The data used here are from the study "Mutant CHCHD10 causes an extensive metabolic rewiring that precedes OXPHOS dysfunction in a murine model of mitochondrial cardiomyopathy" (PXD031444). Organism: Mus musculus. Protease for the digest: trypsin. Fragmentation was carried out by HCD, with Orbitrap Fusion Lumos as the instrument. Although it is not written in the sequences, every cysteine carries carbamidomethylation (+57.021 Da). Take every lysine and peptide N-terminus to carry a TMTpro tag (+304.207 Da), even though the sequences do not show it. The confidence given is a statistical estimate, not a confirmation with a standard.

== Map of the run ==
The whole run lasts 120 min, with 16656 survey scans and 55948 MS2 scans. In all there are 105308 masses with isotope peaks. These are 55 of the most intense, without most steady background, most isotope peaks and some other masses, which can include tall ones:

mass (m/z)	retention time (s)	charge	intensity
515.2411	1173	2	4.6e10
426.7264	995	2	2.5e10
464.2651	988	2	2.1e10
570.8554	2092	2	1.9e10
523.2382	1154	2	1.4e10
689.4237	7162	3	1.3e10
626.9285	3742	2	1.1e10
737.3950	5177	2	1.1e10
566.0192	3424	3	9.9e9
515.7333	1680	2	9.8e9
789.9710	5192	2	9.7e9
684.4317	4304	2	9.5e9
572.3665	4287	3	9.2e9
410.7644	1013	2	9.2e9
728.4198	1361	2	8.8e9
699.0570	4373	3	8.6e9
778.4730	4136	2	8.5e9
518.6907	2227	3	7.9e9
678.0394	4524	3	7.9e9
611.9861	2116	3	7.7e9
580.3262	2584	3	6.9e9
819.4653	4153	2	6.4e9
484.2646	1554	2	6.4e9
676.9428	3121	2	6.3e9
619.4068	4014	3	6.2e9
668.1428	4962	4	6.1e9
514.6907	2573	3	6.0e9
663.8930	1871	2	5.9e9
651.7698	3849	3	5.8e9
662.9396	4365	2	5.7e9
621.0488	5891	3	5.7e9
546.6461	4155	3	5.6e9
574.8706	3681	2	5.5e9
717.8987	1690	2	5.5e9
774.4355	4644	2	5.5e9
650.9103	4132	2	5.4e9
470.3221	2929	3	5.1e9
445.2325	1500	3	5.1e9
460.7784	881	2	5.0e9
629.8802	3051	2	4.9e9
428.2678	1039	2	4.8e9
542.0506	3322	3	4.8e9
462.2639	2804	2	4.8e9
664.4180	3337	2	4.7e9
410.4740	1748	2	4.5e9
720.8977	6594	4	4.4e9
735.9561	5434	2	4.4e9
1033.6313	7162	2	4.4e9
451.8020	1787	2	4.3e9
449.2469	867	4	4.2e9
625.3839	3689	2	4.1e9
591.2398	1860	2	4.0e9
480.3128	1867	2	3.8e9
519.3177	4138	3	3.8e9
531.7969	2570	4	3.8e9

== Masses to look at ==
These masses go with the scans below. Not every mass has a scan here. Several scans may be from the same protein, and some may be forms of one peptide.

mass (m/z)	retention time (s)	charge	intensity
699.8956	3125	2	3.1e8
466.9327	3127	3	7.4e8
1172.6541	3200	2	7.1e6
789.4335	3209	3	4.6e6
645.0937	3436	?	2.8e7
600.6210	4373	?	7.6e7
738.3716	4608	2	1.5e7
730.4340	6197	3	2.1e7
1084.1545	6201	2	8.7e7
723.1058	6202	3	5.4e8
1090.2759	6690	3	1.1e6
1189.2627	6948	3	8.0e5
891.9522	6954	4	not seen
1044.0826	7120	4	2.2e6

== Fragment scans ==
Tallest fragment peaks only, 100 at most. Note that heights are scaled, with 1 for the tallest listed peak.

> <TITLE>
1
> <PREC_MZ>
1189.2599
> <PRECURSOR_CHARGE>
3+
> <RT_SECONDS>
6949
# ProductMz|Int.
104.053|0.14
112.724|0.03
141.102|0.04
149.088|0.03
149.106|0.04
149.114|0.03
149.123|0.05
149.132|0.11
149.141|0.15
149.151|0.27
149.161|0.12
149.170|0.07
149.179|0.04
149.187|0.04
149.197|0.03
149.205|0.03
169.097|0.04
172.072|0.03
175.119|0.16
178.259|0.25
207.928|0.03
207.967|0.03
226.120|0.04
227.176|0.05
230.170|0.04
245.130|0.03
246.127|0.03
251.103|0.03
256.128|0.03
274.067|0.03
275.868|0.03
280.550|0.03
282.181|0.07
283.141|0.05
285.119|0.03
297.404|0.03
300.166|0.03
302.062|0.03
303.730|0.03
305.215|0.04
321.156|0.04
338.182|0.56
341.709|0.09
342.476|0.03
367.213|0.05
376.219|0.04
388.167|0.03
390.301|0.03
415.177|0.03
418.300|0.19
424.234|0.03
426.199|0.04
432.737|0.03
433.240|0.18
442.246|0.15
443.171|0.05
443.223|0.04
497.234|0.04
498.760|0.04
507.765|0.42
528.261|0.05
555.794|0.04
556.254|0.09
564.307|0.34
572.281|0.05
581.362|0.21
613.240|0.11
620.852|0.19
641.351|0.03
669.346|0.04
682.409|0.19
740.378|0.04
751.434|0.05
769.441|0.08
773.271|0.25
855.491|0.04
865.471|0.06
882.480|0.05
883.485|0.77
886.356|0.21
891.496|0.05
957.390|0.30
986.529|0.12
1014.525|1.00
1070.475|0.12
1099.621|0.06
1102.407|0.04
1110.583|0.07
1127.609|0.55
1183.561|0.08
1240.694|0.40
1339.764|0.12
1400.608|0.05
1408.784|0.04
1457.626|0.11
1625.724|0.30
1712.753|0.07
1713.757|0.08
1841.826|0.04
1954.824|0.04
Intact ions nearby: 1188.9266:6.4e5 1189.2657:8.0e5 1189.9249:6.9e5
Peptide candidates:
1. LYTSNMILVSAINGASPAGGCLLALCCDYR selected as M+1 (0.85)
2. LYTSNMILVSAIN(deam)GASPAGGCLLALCCDYR (0.15)
Fragment ions (best match): 175.119 -> y1, 338.182 -> y2, 613.240 -> y4, 773.271 -> y5, 886.356 -> y6, 957.390 -> y7, 1070.475 -> y8, 1183.561 -> y9, 1400.608 -> y11, 1457.626 -> y12, 1625.724 -> y14, 1712.753 -> y15, 418.300 -> b1, 581.362 -> b2, 682.409 -> b3, 769.441 -> b4, 883.485 -> b5, 1014.525 -> b6, 1127.609 -> b7, 1240.694 -> b8, 1339.764 -> b9, 321.156 -> y2-NH3, 751.434 -> b4-H2O, 865.471 -> b5-H2O, 1110.583 -> b7-NH3, 1408.784 -> b10-H2O, 390.301 -> a1, 855.491 -> a5, 986.529 -> a6, 1099.621 -> a7, 141.102 -> internal PA-CO, 169.097 -> internal PA, 172.072 -> internal NG, 226.120 -> internal PAG, 227.176 -> internal IL, 245.130 -> internal MI, 256.128 -> internal ASP, 283.141 -> internal PAGG, 388.167 -> internal GGCL, 443.171 -> internal PAGGC, 556.254 -> internal PAGGCL, 104.053 -> imm. M, 305.215 -> intact tag, 1713.757 -> y15 isotope

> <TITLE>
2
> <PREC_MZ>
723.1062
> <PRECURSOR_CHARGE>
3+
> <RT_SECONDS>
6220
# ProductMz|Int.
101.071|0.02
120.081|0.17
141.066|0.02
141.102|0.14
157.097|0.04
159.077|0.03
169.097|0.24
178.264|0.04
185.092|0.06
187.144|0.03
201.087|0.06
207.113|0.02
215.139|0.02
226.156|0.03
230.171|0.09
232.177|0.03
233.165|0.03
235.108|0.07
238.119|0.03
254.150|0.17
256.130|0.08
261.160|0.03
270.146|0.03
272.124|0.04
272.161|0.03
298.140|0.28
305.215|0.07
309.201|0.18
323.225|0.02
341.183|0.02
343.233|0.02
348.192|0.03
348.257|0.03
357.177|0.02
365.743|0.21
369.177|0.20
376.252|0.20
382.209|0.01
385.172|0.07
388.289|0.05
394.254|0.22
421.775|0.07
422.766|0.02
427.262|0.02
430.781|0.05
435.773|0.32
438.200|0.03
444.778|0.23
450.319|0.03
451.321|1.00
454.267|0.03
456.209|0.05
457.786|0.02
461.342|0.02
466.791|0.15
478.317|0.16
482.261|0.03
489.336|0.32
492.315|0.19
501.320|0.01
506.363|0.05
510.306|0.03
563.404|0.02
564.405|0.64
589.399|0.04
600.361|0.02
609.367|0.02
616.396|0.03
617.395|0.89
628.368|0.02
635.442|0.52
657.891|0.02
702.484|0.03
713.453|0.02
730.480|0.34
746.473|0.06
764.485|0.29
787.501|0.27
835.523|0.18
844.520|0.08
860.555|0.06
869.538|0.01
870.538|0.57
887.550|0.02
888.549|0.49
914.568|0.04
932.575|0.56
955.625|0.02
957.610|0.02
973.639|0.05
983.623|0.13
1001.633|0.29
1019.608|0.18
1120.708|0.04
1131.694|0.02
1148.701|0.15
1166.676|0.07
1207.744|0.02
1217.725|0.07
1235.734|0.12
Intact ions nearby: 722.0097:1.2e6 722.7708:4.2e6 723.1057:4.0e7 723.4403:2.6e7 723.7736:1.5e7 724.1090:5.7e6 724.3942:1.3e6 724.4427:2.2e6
Peptide candidates:
1. ALQLGTLFSPAEALK (0.99)
Fragment ions: 451.321 -> y1, 564.405 -> y2, 635.442 -> y3, 764.485 -> y4, 835.523 -> y5, 932.575 -> y6, 466.791 -> y6++, 1019.608 -> y7, 510.306 -> y7++, 1166.676 -> y8, 376.252 -> b1, 489.336 -> b2, 617.395 -> b3, 730.480 -> b4, 787.501 -> b5, 888.549 -> b6, 1001.633 -> b7, 1148.701 -> b8, 1235.734 -> b9, 746.473 -> y4-H2O, 914.568 -> y6-H2O, 457.786 -> y6-H2O++, 713.453 -> b4-NH3, 870.538 -> b6-H2O, 983.623 -> b7-H2O, 1217.725 -> b9-H2O, 348.257 -> a1, 461.342 -> a2, 589.399 -> a3, 702.484 -> a4, 860.555 -> a6, 973.639 -> a7, 1120.708 -> a8, 1207.744 -> a9, 141.066 -> internal GT-H2O, 141.102 -> internal PA-CO, 157.097 -> internal SP-CO, 159.077 -> internal GT, 169.097 -> internal PA, 185.092 -> internal SP, 187.144 -> internal TL-CO, 201.087 -> internal AE, 207.113 -> internal FS-CO, 215.139 -> internal TL, 233.165 -> internal LF-CO, 235.108 -> internal FS, 238.119 -> internal SPA-H2O, 254.150 -> internal LGT-H2O, 256.130 -> internal SPA, 261.160 -> internal LF, 272.124 -> internal AEA, 272.161 -> internal LGT, 298.140 -> internal PAE, 348.192 -> internal LFS, 369.177 -> internal PAEA, 385.172 -> internal SPAE, 482.261 -> internal PAEAL, 101.071 -> imm. Q, 120.081 -> imm. F, 305.215 -> intact tag

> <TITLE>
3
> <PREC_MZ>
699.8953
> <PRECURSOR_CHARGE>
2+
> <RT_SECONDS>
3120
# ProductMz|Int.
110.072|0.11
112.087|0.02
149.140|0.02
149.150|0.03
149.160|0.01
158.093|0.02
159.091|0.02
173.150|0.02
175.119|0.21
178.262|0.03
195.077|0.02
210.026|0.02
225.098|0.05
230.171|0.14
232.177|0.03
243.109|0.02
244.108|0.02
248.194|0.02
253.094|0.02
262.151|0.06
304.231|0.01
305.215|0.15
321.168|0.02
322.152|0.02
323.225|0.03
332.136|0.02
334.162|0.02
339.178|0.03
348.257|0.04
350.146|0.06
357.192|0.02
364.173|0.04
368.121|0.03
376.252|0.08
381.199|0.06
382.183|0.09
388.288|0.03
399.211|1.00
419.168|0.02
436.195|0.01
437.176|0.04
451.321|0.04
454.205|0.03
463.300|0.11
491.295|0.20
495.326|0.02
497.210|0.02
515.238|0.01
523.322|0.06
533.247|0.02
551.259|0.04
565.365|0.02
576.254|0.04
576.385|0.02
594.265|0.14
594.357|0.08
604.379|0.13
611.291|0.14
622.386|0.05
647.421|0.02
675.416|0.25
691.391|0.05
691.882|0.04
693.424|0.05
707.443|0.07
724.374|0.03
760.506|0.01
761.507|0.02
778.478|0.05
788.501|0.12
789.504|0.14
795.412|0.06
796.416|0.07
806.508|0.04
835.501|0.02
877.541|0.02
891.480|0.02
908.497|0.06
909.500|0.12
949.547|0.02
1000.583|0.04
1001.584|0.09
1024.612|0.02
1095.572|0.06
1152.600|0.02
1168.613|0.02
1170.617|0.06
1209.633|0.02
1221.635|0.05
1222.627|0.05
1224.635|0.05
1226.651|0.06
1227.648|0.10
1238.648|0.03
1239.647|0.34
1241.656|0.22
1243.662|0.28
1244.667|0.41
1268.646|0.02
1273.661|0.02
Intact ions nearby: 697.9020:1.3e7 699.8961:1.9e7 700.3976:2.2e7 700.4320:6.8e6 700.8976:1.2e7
Peptide candidates:
1. WLAIPDHSR (0.99)
Fragment ions: 175.119 -> y1, 262.151 -> y2, 399.211 -> y3, 611.291 -> y5, 724.374 -> y6, 795.412 -> y7, 908.497 -> y8, 491.295 -> b1, 604.379 -> b2, 675.416 -> b3, 788.501 -> b4, 1000.583 -> b6, 158.093 -> y1-NH3, 381.199 -> y3-H2O, 382.183 -> y3-NH3, 497.210 -> y4-NH3, 594.265 -> y5-NH3, 463.300 -> a1, 576.385 -> a2, 647.421 -> a3, 760.506 -> a4, 225.098 -> internal HS, 253.094 -> internal DH, 350.146 -> internal PDH, 437.176 -> internal PDHS, 110.072 -> imm. H, 112.087 -> imm. R-NH3, 159.091 -> imm. W, 305.215 -> intact tag

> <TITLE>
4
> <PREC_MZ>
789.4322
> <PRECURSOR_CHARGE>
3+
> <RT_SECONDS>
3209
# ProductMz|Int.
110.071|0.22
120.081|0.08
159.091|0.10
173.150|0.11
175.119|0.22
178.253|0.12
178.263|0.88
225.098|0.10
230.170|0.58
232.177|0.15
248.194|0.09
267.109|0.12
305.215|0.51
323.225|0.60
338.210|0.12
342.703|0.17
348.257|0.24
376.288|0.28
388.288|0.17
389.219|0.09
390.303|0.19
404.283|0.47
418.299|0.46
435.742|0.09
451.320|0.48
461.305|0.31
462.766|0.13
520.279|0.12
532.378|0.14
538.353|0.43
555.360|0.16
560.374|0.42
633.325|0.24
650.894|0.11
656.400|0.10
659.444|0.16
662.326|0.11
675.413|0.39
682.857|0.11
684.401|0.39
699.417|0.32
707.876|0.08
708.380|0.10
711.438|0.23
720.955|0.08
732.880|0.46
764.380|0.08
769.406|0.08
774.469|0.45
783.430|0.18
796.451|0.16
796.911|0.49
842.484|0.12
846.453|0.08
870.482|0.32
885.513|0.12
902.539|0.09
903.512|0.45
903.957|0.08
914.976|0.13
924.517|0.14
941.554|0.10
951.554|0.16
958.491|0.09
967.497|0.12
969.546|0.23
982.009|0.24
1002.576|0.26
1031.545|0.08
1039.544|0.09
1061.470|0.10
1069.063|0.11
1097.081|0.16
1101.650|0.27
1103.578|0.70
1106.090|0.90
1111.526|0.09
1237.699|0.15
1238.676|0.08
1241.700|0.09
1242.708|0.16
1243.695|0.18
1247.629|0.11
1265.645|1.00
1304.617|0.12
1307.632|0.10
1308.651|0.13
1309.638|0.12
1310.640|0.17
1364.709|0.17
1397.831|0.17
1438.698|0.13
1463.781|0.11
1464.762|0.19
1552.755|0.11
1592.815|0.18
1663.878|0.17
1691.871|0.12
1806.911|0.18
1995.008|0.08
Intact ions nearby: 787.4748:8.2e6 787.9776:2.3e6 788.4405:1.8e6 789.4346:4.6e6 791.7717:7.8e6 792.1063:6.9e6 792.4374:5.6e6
Peptide candidates:
1. VGVVDEVVPEDQVHSK + a sodium ion in place of a proton (+21.982 Da) (site open) (0.90)
Fragment ions: 451.320 -> y1, 538.353 -> y2, 675.413 -> y3, 338.210 -> y3++, 902.539 -> y5, 1039.544 -> y6, 520.279 -> y6++, 1265.645 -> y8, 633.325 -> y8++, 1364.709 -> y9, 682.857 -> y9++, 1463.781 -> y10, 796.911 -> y11++, 1806.911 -> y13, 903.957 -> y13++, 982.009 -> y15++, 404.283 -> b1, 461.305 -> b2, 560.374 -> b3, 659.444 -> b4, 774.469 -> b5, 903.512 -> b6, 1002.576 -> b7, 1101.650 -> b8, 1464.762 -> b11, 1592.815 -> b12, 1691.871 -> b13, 914.976 -> b14++, 958.491 -> b15++, 1247.629 -> y8-H2O, 376.288 -> a1, 532.378 -> a3, 1663.878 -> a13, 783.430 -> precursor-H2O+++, 225.098 -> internal HS, 110.071 -> imm. H, 305.215 -> intact tag

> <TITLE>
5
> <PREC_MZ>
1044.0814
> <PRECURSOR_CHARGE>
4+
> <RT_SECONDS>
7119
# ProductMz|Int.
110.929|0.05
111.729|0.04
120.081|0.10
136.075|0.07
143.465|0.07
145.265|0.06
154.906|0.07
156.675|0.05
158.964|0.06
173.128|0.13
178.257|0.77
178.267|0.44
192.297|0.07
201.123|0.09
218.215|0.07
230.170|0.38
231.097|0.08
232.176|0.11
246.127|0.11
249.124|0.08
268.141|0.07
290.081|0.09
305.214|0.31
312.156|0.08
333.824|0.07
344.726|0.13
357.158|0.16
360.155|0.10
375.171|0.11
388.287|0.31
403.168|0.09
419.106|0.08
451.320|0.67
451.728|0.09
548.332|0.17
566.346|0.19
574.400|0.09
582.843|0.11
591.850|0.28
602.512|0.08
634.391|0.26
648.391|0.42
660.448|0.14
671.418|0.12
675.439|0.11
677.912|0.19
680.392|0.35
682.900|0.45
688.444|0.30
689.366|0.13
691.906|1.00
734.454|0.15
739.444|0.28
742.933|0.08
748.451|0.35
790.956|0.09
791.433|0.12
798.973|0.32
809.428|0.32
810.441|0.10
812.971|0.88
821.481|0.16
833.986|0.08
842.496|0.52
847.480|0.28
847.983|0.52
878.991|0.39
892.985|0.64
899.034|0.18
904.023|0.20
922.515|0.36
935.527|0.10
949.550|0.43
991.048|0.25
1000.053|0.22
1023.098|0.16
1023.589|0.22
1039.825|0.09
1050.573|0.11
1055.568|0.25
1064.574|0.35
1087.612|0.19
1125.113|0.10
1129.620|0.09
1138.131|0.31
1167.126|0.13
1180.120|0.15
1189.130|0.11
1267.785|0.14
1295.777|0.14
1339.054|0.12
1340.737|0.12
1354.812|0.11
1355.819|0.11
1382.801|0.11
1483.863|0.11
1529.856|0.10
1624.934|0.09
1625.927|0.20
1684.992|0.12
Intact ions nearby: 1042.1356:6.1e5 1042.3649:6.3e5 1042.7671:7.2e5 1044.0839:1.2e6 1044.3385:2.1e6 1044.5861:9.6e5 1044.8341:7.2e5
Peptide candidates:
1. LRNPPVNSLSLECLTEFTISLEKLENDK selected as M+1 (0.99)
Fragment ions: 451.320 -> y1, 566.346 -> y2, 680.392 -> y3, 809.428 -> y4, 922.515 -> y5, 1354.812 -> y6, 677.912 -> y6++, 1483.863 -> y7, 798.973 -> y8++, 842.496 -> y9++, 899.034 -> y10++, 949.550 -> y11++, 1023.098 -> y12++, 1087.612 -> y13++, 1138.131 -> y14++, 574.400 -> b2, 688.444 -> b3, 344.726 -> b3++, 548.332 -> b7++, 591.850 -> b8++, 1295.777 -> b9, 648.391 -> b9++, 1382.801 -> b10, 691.906 -> b10++, 748.451 -> b11++, 1624.934 -> b12, 812.971 -> b12++, 892.985 -> b13++, 1000.053 -> b15++, 1064.574 -> b16++, 833.986 -> y9-NH3++, 1129.620 -> y14-NH3++, 671.418 -> b3-NH3, 582.843 -> b8-H2O++, 682.900 -> b10-H2O++, 739.444 -> b11-H2O++, 991.048 -> b15-H2O++, 1055.568 -> b16-H2O++, 1180.120 -> b18-NH3++, 660.448 -> a3, 1267.785 -> a9, 173.128 -> internal SL-CO, 201.123 -> internal SL, 231.097 -> internal TE, 249.124 -> internal FT, 290.081 -> internal EC, 357.158 -> internal CLT-H2O, 375.171 -> internal CLT, 403.168 -> internal LEC, 675.439 -> internal LEK, 120.081 -> imm. F, 305.214 -> intact tag, 1355.819 -> y6 isotope, 1625.927 -> b12 isotope

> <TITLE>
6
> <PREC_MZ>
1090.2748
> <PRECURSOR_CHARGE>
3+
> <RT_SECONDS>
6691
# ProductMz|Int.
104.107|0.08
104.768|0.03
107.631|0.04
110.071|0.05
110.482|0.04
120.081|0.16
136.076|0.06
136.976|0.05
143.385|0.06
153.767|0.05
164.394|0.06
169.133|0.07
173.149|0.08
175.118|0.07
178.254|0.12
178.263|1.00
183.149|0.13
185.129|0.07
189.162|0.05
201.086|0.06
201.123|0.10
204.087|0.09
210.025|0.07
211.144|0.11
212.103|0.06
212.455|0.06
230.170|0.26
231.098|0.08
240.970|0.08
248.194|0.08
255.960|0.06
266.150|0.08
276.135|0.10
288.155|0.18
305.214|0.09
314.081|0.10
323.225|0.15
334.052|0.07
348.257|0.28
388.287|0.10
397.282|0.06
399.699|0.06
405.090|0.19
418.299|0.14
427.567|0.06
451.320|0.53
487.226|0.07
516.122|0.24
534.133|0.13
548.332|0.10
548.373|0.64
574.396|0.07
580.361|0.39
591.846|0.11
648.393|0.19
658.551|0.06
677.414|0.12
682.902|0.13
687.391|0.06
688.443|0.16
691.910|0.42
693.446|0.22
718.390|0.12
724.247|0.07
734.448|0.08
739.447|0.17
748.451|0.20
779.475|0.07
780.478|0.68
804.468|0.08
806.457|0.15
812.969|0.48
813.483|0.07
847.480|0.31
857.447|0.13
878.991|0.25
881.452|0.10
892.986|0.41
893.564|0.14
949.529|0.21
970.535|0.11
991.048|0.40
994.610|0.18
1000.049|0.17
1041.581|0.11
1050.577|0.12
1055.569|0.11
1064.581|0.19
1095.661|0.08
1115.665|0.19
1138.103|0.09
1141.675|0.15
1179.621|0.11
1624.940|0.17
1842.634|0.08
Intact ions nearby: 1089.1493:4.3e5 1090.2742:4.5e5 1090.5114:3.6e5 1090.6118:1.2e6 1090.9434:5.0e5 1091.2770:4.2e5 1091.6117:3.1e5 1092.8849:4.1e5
Peptide candidates:
1. LRNPPVNSLSLECLTEFTISLEK (0.99)
Fragment ions: 451.320 -> y1, 580.361 -> y2, 693.446 -> y3, 780.478 -> y4, 893.564 -> y5, 994.610 -> y6, 1141.675 -> y7, 418.299 -> b1, 574.396 -> b2, 688.443 -> b3, 1095.661 -> b7, 548.332 -> b7++, 591.846 -> b8++, 648.393 -> b9++, 691.910 -> b10++, 748.451 -> b11++, 1624.940 -> b12, 812.969 -> b12++, 892.986 -> b13++, 949.529 -> b14++, 1000.049 -> b15++, 1064.581 -> b16++, 1138.103 -> b17++, 682.902 -> b10-H2O++, 739.447 -> b11-H2O++, 804.468 -> b12-NH3++, 991.048 -> b15-H2O++, 1055.569 -> b16-H2O++, 1179.621 -> b18-H2O++, 201.123 -> internal SL, 212.103 -> internal NP, 231.098 -> internal TE, 288.155 -> internal SLS, 120.081 -> imm. F, 305.214 -> intact tag

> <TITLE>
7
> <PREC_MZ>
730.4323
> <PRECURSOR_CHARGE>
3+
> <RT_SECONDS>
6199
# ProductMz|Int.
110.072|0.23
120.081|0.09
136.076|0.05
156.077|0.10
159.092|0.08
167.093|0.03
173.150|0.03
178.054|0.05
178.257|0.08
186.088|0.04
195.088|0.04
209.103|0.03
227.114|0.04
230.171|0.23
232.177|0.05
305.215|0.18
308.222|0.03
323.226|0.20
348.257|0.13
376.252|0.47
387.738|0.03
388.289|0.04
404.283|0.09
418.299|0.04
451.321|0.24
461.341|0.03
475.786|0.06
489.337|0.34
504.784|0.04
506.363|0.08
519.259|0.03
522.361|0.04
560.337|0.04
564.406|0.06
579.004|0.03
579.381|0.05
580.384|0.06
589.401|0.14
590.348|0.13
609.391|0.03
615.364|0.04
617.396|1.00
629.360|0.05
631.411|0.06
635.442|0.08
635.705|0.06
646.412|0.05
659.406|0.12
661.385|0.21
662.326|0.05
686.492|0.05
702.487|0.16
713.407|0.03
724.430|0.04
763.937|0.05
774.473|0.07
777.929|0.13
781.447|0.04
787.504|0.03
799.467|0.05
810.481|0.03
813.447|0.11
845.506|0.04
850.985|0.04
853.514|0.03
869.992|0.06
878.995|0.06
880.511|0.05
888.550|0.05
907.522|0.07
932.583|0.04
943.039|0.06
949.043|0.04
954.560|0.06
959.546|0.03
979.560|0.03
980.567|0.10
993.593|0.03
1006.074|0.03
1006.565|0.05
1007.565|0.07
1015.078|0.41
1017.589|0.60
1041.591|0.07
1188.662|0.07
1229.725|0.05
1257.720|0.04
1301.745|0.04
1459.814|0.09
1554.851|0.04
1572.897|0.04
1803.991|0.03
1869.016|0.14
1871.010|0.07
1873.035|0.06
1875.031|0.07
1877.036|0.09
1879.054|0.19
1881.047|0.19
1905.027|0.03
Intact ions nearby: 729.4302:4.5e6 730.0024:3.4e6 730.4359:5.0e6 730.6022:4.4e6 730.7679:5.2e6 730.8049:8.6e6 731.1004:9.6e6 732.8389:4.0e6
Against scan 2, this peptide measures about 21.98 Da heavier. Shared peaks include scan 2's b1, b2, b3, b5, b6, y1, y2 and y3. Shifted by that mass: that scan's y6 to 954.560, y7 to 1041.591, y8 to 1188.662.
Peptide candidates:
1. ALQLGTLFSPAEALK plus a sodium ion in place of a proton (+21.982 Da), site not determined (0.90)
Fragment ions: 451.321 -> y1, 564.406 -> y2, 635.442 -> y3, 954.560 -> y6, 1041.591 -> y7, 1188.662 -> y8, 1301.745 -> y9, 1459.814 -> y11, 1572.897 -> y12, 850.985 -> y13++, 907.522 -> y14++, 376.252 -> b1, 489.337 -> b2, 617.396 -> b3, 787.504 -> b5, 888.550 -> b6, 1554.851 -> b12, 348.257 -> a1, 461.341 -> a2, 589.401 -> a3, 724.430 -> precursor-H2O+++, 120.081 -> imm. F, 305.215 -> intact tag

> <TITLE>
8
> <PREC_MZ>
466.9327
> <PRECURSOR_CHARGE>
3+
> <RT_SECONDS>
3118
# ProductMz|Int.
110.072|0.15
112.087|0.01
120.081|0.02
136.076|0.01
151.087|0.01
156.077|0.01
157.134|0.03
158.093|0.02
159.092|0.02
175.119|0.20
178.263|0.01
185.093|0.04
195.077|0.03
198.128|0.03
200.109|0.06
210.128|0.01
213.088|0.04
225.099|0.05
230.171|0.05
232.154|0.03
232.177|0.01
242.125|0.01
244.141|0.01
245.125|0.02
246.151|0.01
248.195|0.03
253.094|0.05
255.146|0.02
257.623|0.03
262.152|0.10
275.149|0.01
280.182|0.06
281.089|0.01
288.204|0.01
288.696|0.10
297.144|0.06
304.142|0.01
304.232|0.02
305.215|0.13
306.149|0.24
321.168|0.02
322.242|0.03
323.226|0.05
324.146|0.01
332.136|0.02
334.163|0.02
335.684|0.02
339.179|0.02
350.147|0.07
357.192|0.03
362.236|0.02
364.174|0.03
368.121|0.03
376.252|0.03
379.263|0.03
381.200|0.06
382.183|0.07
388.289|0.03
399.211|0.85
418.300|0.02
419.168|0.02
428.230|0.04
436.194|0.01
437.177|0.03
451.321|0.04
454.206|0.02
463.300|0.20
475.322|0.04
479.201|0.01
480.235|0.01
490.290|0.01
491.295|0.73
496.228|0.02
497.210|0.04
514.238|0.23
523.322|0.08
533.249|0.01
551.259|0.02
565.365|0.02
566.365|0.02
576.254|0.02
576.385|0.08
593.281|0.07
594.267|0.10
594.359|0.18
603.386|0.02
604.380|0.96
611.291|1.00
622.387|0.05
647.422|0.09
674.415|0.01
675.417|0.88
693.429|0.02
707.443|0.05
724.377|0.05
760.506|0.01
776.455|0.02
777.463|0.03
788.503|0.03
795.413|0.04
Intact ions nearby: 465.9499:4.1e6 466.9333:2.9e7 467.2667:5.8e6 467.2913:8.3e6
The same neutral mass as scan 3, at another charge and at about the same time. Recurring here: scan 3's b3, b4, y1, y2, y3, y5, y6 and y7.
Peptide candidates:
1. WLAIPDHSR (0.99)
Fragment ions: 175.119 -> y1, 262.152 -> y2, 399.211 -> y3, 200.109 -> y3++, 514.238 -> y4, 257.623 -> y4++, 611.291 -> y5, 306.149 -> y5++, 724.377 -> y6, 795.413 -> y7, 491.295 -> b1, 604.380 -> b2, 675.417 -> b3, 788.503 -> b4, 158.093 -> y1-NH3, 244.141 -> y2-H2O, 245.125 -> y2-NH3, 381.200 -> y3-H2O, 382.183 -> y3-NH3, 496.228 -> y4-H2O, 497.210 -> y4-NH3, 593.281 -> y5-H2O, 594.267 -> y5-NH3, 297.144 -> y5-H2O++, 463.300 -> a1, 576.385 -> a2, 647.422 -> a3, 760.506 -> a4, 185.093 -> internal PD-CO, 213.088 -> internal PD, 225.099 -> internal HS, 253.094 -> internal DH, 350.147 -> internal PDH, 437.177 -> internal PDHS, 110.072 -> imm. H, 112.087 -> imm. R-NH3, 159.092 -> imm. W, 305.215 -> intact tag

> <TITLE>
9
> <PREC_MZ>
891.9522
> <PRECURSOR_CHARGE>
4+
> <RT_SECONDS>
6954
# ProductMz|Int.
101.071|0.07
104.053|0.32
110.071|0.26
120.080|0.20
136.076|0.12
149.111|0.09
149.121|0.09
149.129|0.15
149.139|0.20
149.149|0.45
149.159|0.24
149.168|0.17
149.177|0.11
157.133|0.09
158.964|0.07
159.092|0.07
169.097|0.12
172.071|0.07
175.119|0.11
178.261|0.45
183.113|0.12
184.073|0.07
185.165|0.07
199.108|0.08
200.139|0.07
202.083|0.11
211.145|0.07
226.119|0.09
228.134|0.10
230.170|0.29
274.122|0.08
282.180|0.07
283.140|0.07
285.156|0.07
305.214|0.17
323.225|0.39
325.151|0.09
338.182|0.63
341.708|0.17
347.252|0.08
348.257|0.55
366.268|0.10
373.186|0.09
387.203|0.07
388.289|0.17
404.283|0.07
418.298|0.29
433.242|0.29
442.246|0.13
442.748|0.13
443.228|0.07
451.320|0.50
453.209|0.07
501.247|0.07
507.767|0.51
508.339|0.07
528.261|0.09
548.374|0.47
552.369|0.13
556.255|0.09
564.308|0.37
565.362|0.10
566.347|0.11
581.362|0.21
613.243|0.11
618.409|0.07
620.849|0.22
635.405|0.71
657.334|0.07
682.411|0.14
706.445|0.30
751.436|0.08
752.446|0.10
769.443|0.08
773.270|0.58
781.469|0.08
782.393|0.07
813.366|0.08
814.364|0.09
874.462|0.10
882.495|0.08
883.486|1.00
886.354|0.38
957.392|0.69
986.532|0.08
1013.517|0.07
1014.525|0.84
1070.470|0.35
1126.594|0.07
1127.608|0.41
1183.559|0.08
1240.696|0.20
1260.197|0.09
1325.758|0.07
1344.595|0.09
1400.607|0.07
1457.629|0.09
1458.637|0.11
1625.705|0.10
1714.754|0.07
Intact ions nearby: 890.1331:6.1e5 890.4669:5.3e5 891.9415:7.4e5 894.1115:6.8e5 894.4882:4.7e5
Peptide candidates:
1. LYTSNMILVSAINGASPAGGCLLALCCDYR (0.99)
Fragment ions: 175.119 -> y1, 338.182 -> y2, 453.209 -> y3, 613.243 -> y4, 773.270 -> y5, 886.354 -> y6, 957.392 -> y7, 1070.470 -> y8, 1183.559 -> y9, 1400.607 -> y11, 1457.629 -> y12, 813.366 -> y14++, 418.298 -> b1, 581.362 -> b2, 682.411 -> b3, 769.443 -> b4, 883.486 -> b5, 1014.525 -> b6, 1127.608 -> b7, 1240.696 -> b8, 751.436 -> b4-H2O, 986.532 -> a6, 226.119 -> internal PAG, 283.140 -> internal PAGG, 285.156 -> internal ING, 387.203 -> internal CLL, 556.255 -> internal PAGGCL, 104.053 -> imm. M, 136.076 -> imm. Y, 305.214 -> intact tag, 1458.637 -> y12 isotope

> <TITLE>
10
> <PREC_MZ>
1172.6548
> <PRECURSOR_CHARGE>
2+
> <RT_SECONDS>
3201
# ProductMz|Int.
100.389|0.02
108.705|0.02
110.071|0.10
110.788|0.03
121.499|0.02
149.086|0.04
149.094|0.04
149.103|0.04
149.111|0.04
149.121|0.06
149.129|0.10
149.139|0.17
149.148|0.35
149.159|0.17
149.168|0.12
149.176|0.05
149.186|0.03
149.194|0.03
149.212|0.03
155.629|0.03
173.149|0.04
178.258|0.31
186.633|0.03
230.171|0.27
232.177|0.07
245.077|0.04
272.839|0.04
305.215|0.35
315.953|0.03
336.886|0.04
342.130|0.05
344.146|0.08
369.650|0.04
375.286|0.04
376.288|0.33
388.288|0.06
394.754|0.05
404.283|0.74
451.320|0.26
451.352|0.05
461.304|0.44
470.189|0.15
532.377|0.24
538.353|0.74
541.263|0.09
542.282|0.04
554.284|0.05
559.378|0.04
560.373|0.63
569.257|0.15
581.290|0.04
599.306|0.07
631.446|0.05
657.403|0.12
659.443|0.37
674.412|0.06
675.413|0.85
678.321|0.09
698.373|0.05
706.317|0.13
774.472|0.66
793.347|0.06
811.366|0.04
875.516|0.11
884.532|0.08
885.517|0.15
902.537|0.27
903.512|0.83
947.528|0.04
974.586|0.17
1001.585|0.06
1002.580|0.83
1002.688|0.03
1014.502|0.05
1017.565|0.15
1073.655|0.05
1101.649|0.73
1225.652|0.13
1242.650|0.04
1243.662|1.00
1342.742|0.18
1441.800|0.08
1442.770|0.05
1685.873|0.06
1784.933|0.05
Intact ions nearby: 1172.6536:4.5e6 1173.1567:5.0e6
Compared with scan 4, the neutral mass is about 21.98 Da lighter. Recurring here: that scan's b5, b6, b7, b8, y1, y2, y3 and y5. Shifted by that mass: that scan's b11 to 1442.770, y6 to 1017.565, y8 to 1243.662, y9 to 1342.742, y10 to 1441.800.
Peptide candidates:
1. VGVVDEVVPEDQVHSK (0.99)
Fragment ions: 451.320 -> y1, 538.353 -> y2, 675.413 -> y3, 902.537 -> y5, 1017.565 -> y6, 1243.662 -> y8, 1342.742 -> y9, 1441.800 -> y10, 1685.873 -> y12, 1784.933 -> y13, 404.283 -> b1, 461.304 -> b2, 560.373 -> b3, 659.443 -> b4, 774.472 -> b5, 903.512 -> b6, 1002.580 -> b7, 1101.649 -> b8, 1442.770 -> b11, 657.403 -> y3-H2O, 884.532 -> y5-H2O, 1225.652 -> y8-H2O, 376.288 -> a1, 532.377 -> a3, 631.446 -> a4, 875.516 -> a6, 974.586 -> a7, 1073.655 -> a8, 245.077 -> internal DE, 342.130 -> internal PED, 344.146 -> internal VDE, 470.189 -> internal PEDQ, 569.257 -> internal PEDQV, 706.317 -> internal PEDQVH, 110.071 -> imm. H, 305.215 -> intact tag

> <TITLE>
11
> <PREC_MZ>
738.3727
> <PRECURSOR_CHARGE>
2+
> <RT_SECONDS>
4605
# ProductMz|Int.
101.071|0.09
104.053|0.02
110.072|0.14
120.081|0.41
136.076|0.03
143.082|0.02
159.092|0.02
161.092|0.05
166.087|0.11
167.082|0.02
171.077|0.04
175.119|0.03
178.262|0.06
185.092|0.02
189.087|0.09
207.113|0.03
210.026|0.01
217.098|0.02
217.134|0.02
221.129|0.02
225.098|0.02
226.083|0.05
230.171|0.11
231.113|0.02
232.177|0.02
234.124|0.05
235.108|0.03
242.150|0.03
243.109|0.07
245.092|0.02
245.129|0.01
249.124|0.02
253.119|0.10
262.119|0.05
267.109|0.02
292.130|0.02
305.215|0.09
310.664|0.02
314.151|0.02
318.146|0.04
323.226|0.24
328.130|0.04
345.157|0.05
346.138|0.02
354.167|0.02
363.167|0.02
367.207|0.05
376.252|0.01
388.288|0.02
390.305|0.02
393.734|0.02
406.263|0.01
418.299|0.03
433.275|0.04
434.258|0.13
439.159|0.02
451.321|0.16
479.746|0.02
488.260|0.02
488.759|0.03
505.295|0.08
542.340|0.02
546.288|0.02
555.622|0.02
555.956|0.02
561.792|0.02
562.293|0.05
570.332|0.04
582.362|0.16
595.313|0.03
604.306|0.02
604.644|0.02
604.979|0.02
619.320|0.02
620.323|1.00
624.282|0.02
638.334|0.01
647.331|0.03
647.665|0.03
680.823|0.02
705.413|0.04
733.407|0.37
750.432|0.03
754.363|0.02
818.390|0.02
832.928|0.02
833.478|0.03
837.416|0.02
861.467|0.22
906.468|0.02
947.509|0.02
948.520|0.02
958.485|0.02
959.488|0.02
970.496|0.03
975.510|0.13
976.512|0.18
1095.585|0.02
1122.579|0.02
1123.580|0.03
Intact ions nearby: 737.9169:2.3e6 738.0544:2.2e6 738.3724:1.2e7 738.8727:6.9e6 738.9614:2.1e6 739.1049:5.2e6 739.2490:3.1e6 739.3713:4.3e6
Peptide candidates:
1. EADIQNFTSF (0.99)
Fragment ions: 166.087 -> y1, 253.119 -> y2, 354.167 -> y3, 434.258 -> b1, 505.295 -> b2, 620.323 -> b3, 733.407 -> b4, 861.467 -> b5, 975.510 -> b6, 1122.579 -> b7, 235.108 -> y2-H2O, 958.485 -> b6-NH3, 406.263 -> a1, 705.413 -> a4, 947.509 -> a6, 161.092 -> internal TS-CO, 171.077 -> internal TS-H2O, 189.087 -> internal TS, 221.129 -> internal FT-CO, 231.113 -> internal FT-H2O, 234.124 -> internal NF-CO, 242.150 -> internal IQ, 243.109 -> internal QN, 249.124 -> internal FT, 262.119 -> internal NF, 345.157 -> internal NFT-H2O, 363.167 -> internal NFT, 101.071 -> imm. Q, 120.081 -> imm. F, 305.215 -> intact tag, 948.520 -> a6 isotope

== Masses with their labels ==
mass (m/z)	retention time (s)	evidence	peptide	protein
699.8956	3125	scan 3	WLAIPDHSR	Eci1
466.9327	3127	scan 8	WLAIPDHSR	Eci1
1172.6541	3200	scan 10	VGVVDEVVPEDQVHSK	Eci1
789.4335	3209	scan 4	VGVVDEVVPEDQVHSK + a sodium ion in place of a proton (+21.982 Da) (site open)	Eci1
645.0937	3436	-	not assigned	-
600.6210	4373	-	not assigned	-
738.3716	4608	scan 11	EADIQNFTSF	Eci1
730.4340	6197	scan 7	ALQLGTLFSPAEALK + a sodium ion in place of a proton (+21.982 Da) (site open)	Eci1
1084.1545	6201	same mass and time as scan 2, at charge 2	ALQLGTLFSPAEALK	Eci1
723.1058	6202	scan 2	ALQLGTLFSPAEALK	Eci1
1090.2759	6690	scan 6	LRNPPVNSLSLECLTEFTISLEK	Eci1
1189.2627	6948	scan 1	LYTSNMILVSAINGASPAGGCLLALCCDYR selected as M+1	Eci1
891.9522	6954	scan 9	LYTSNMILVSAINGASPAGGCLLALCCDYR	Eci1
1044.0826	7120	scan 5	LRNPPVNSLSLECLTEFTISLEKLENDK selected as M+1	Eci1

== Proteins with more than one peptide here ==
- Scans 1, 2, 3, 4, 5, 6, 7, 8, 9, 10 and 11: 7 peptides of Enoyl-CoA delta isomerase 1, mitochondrial (Eci1, P42125). These scans cover residues 49-76, 122-151, 192-222, 230-238 and 258-267 of its 289 residues.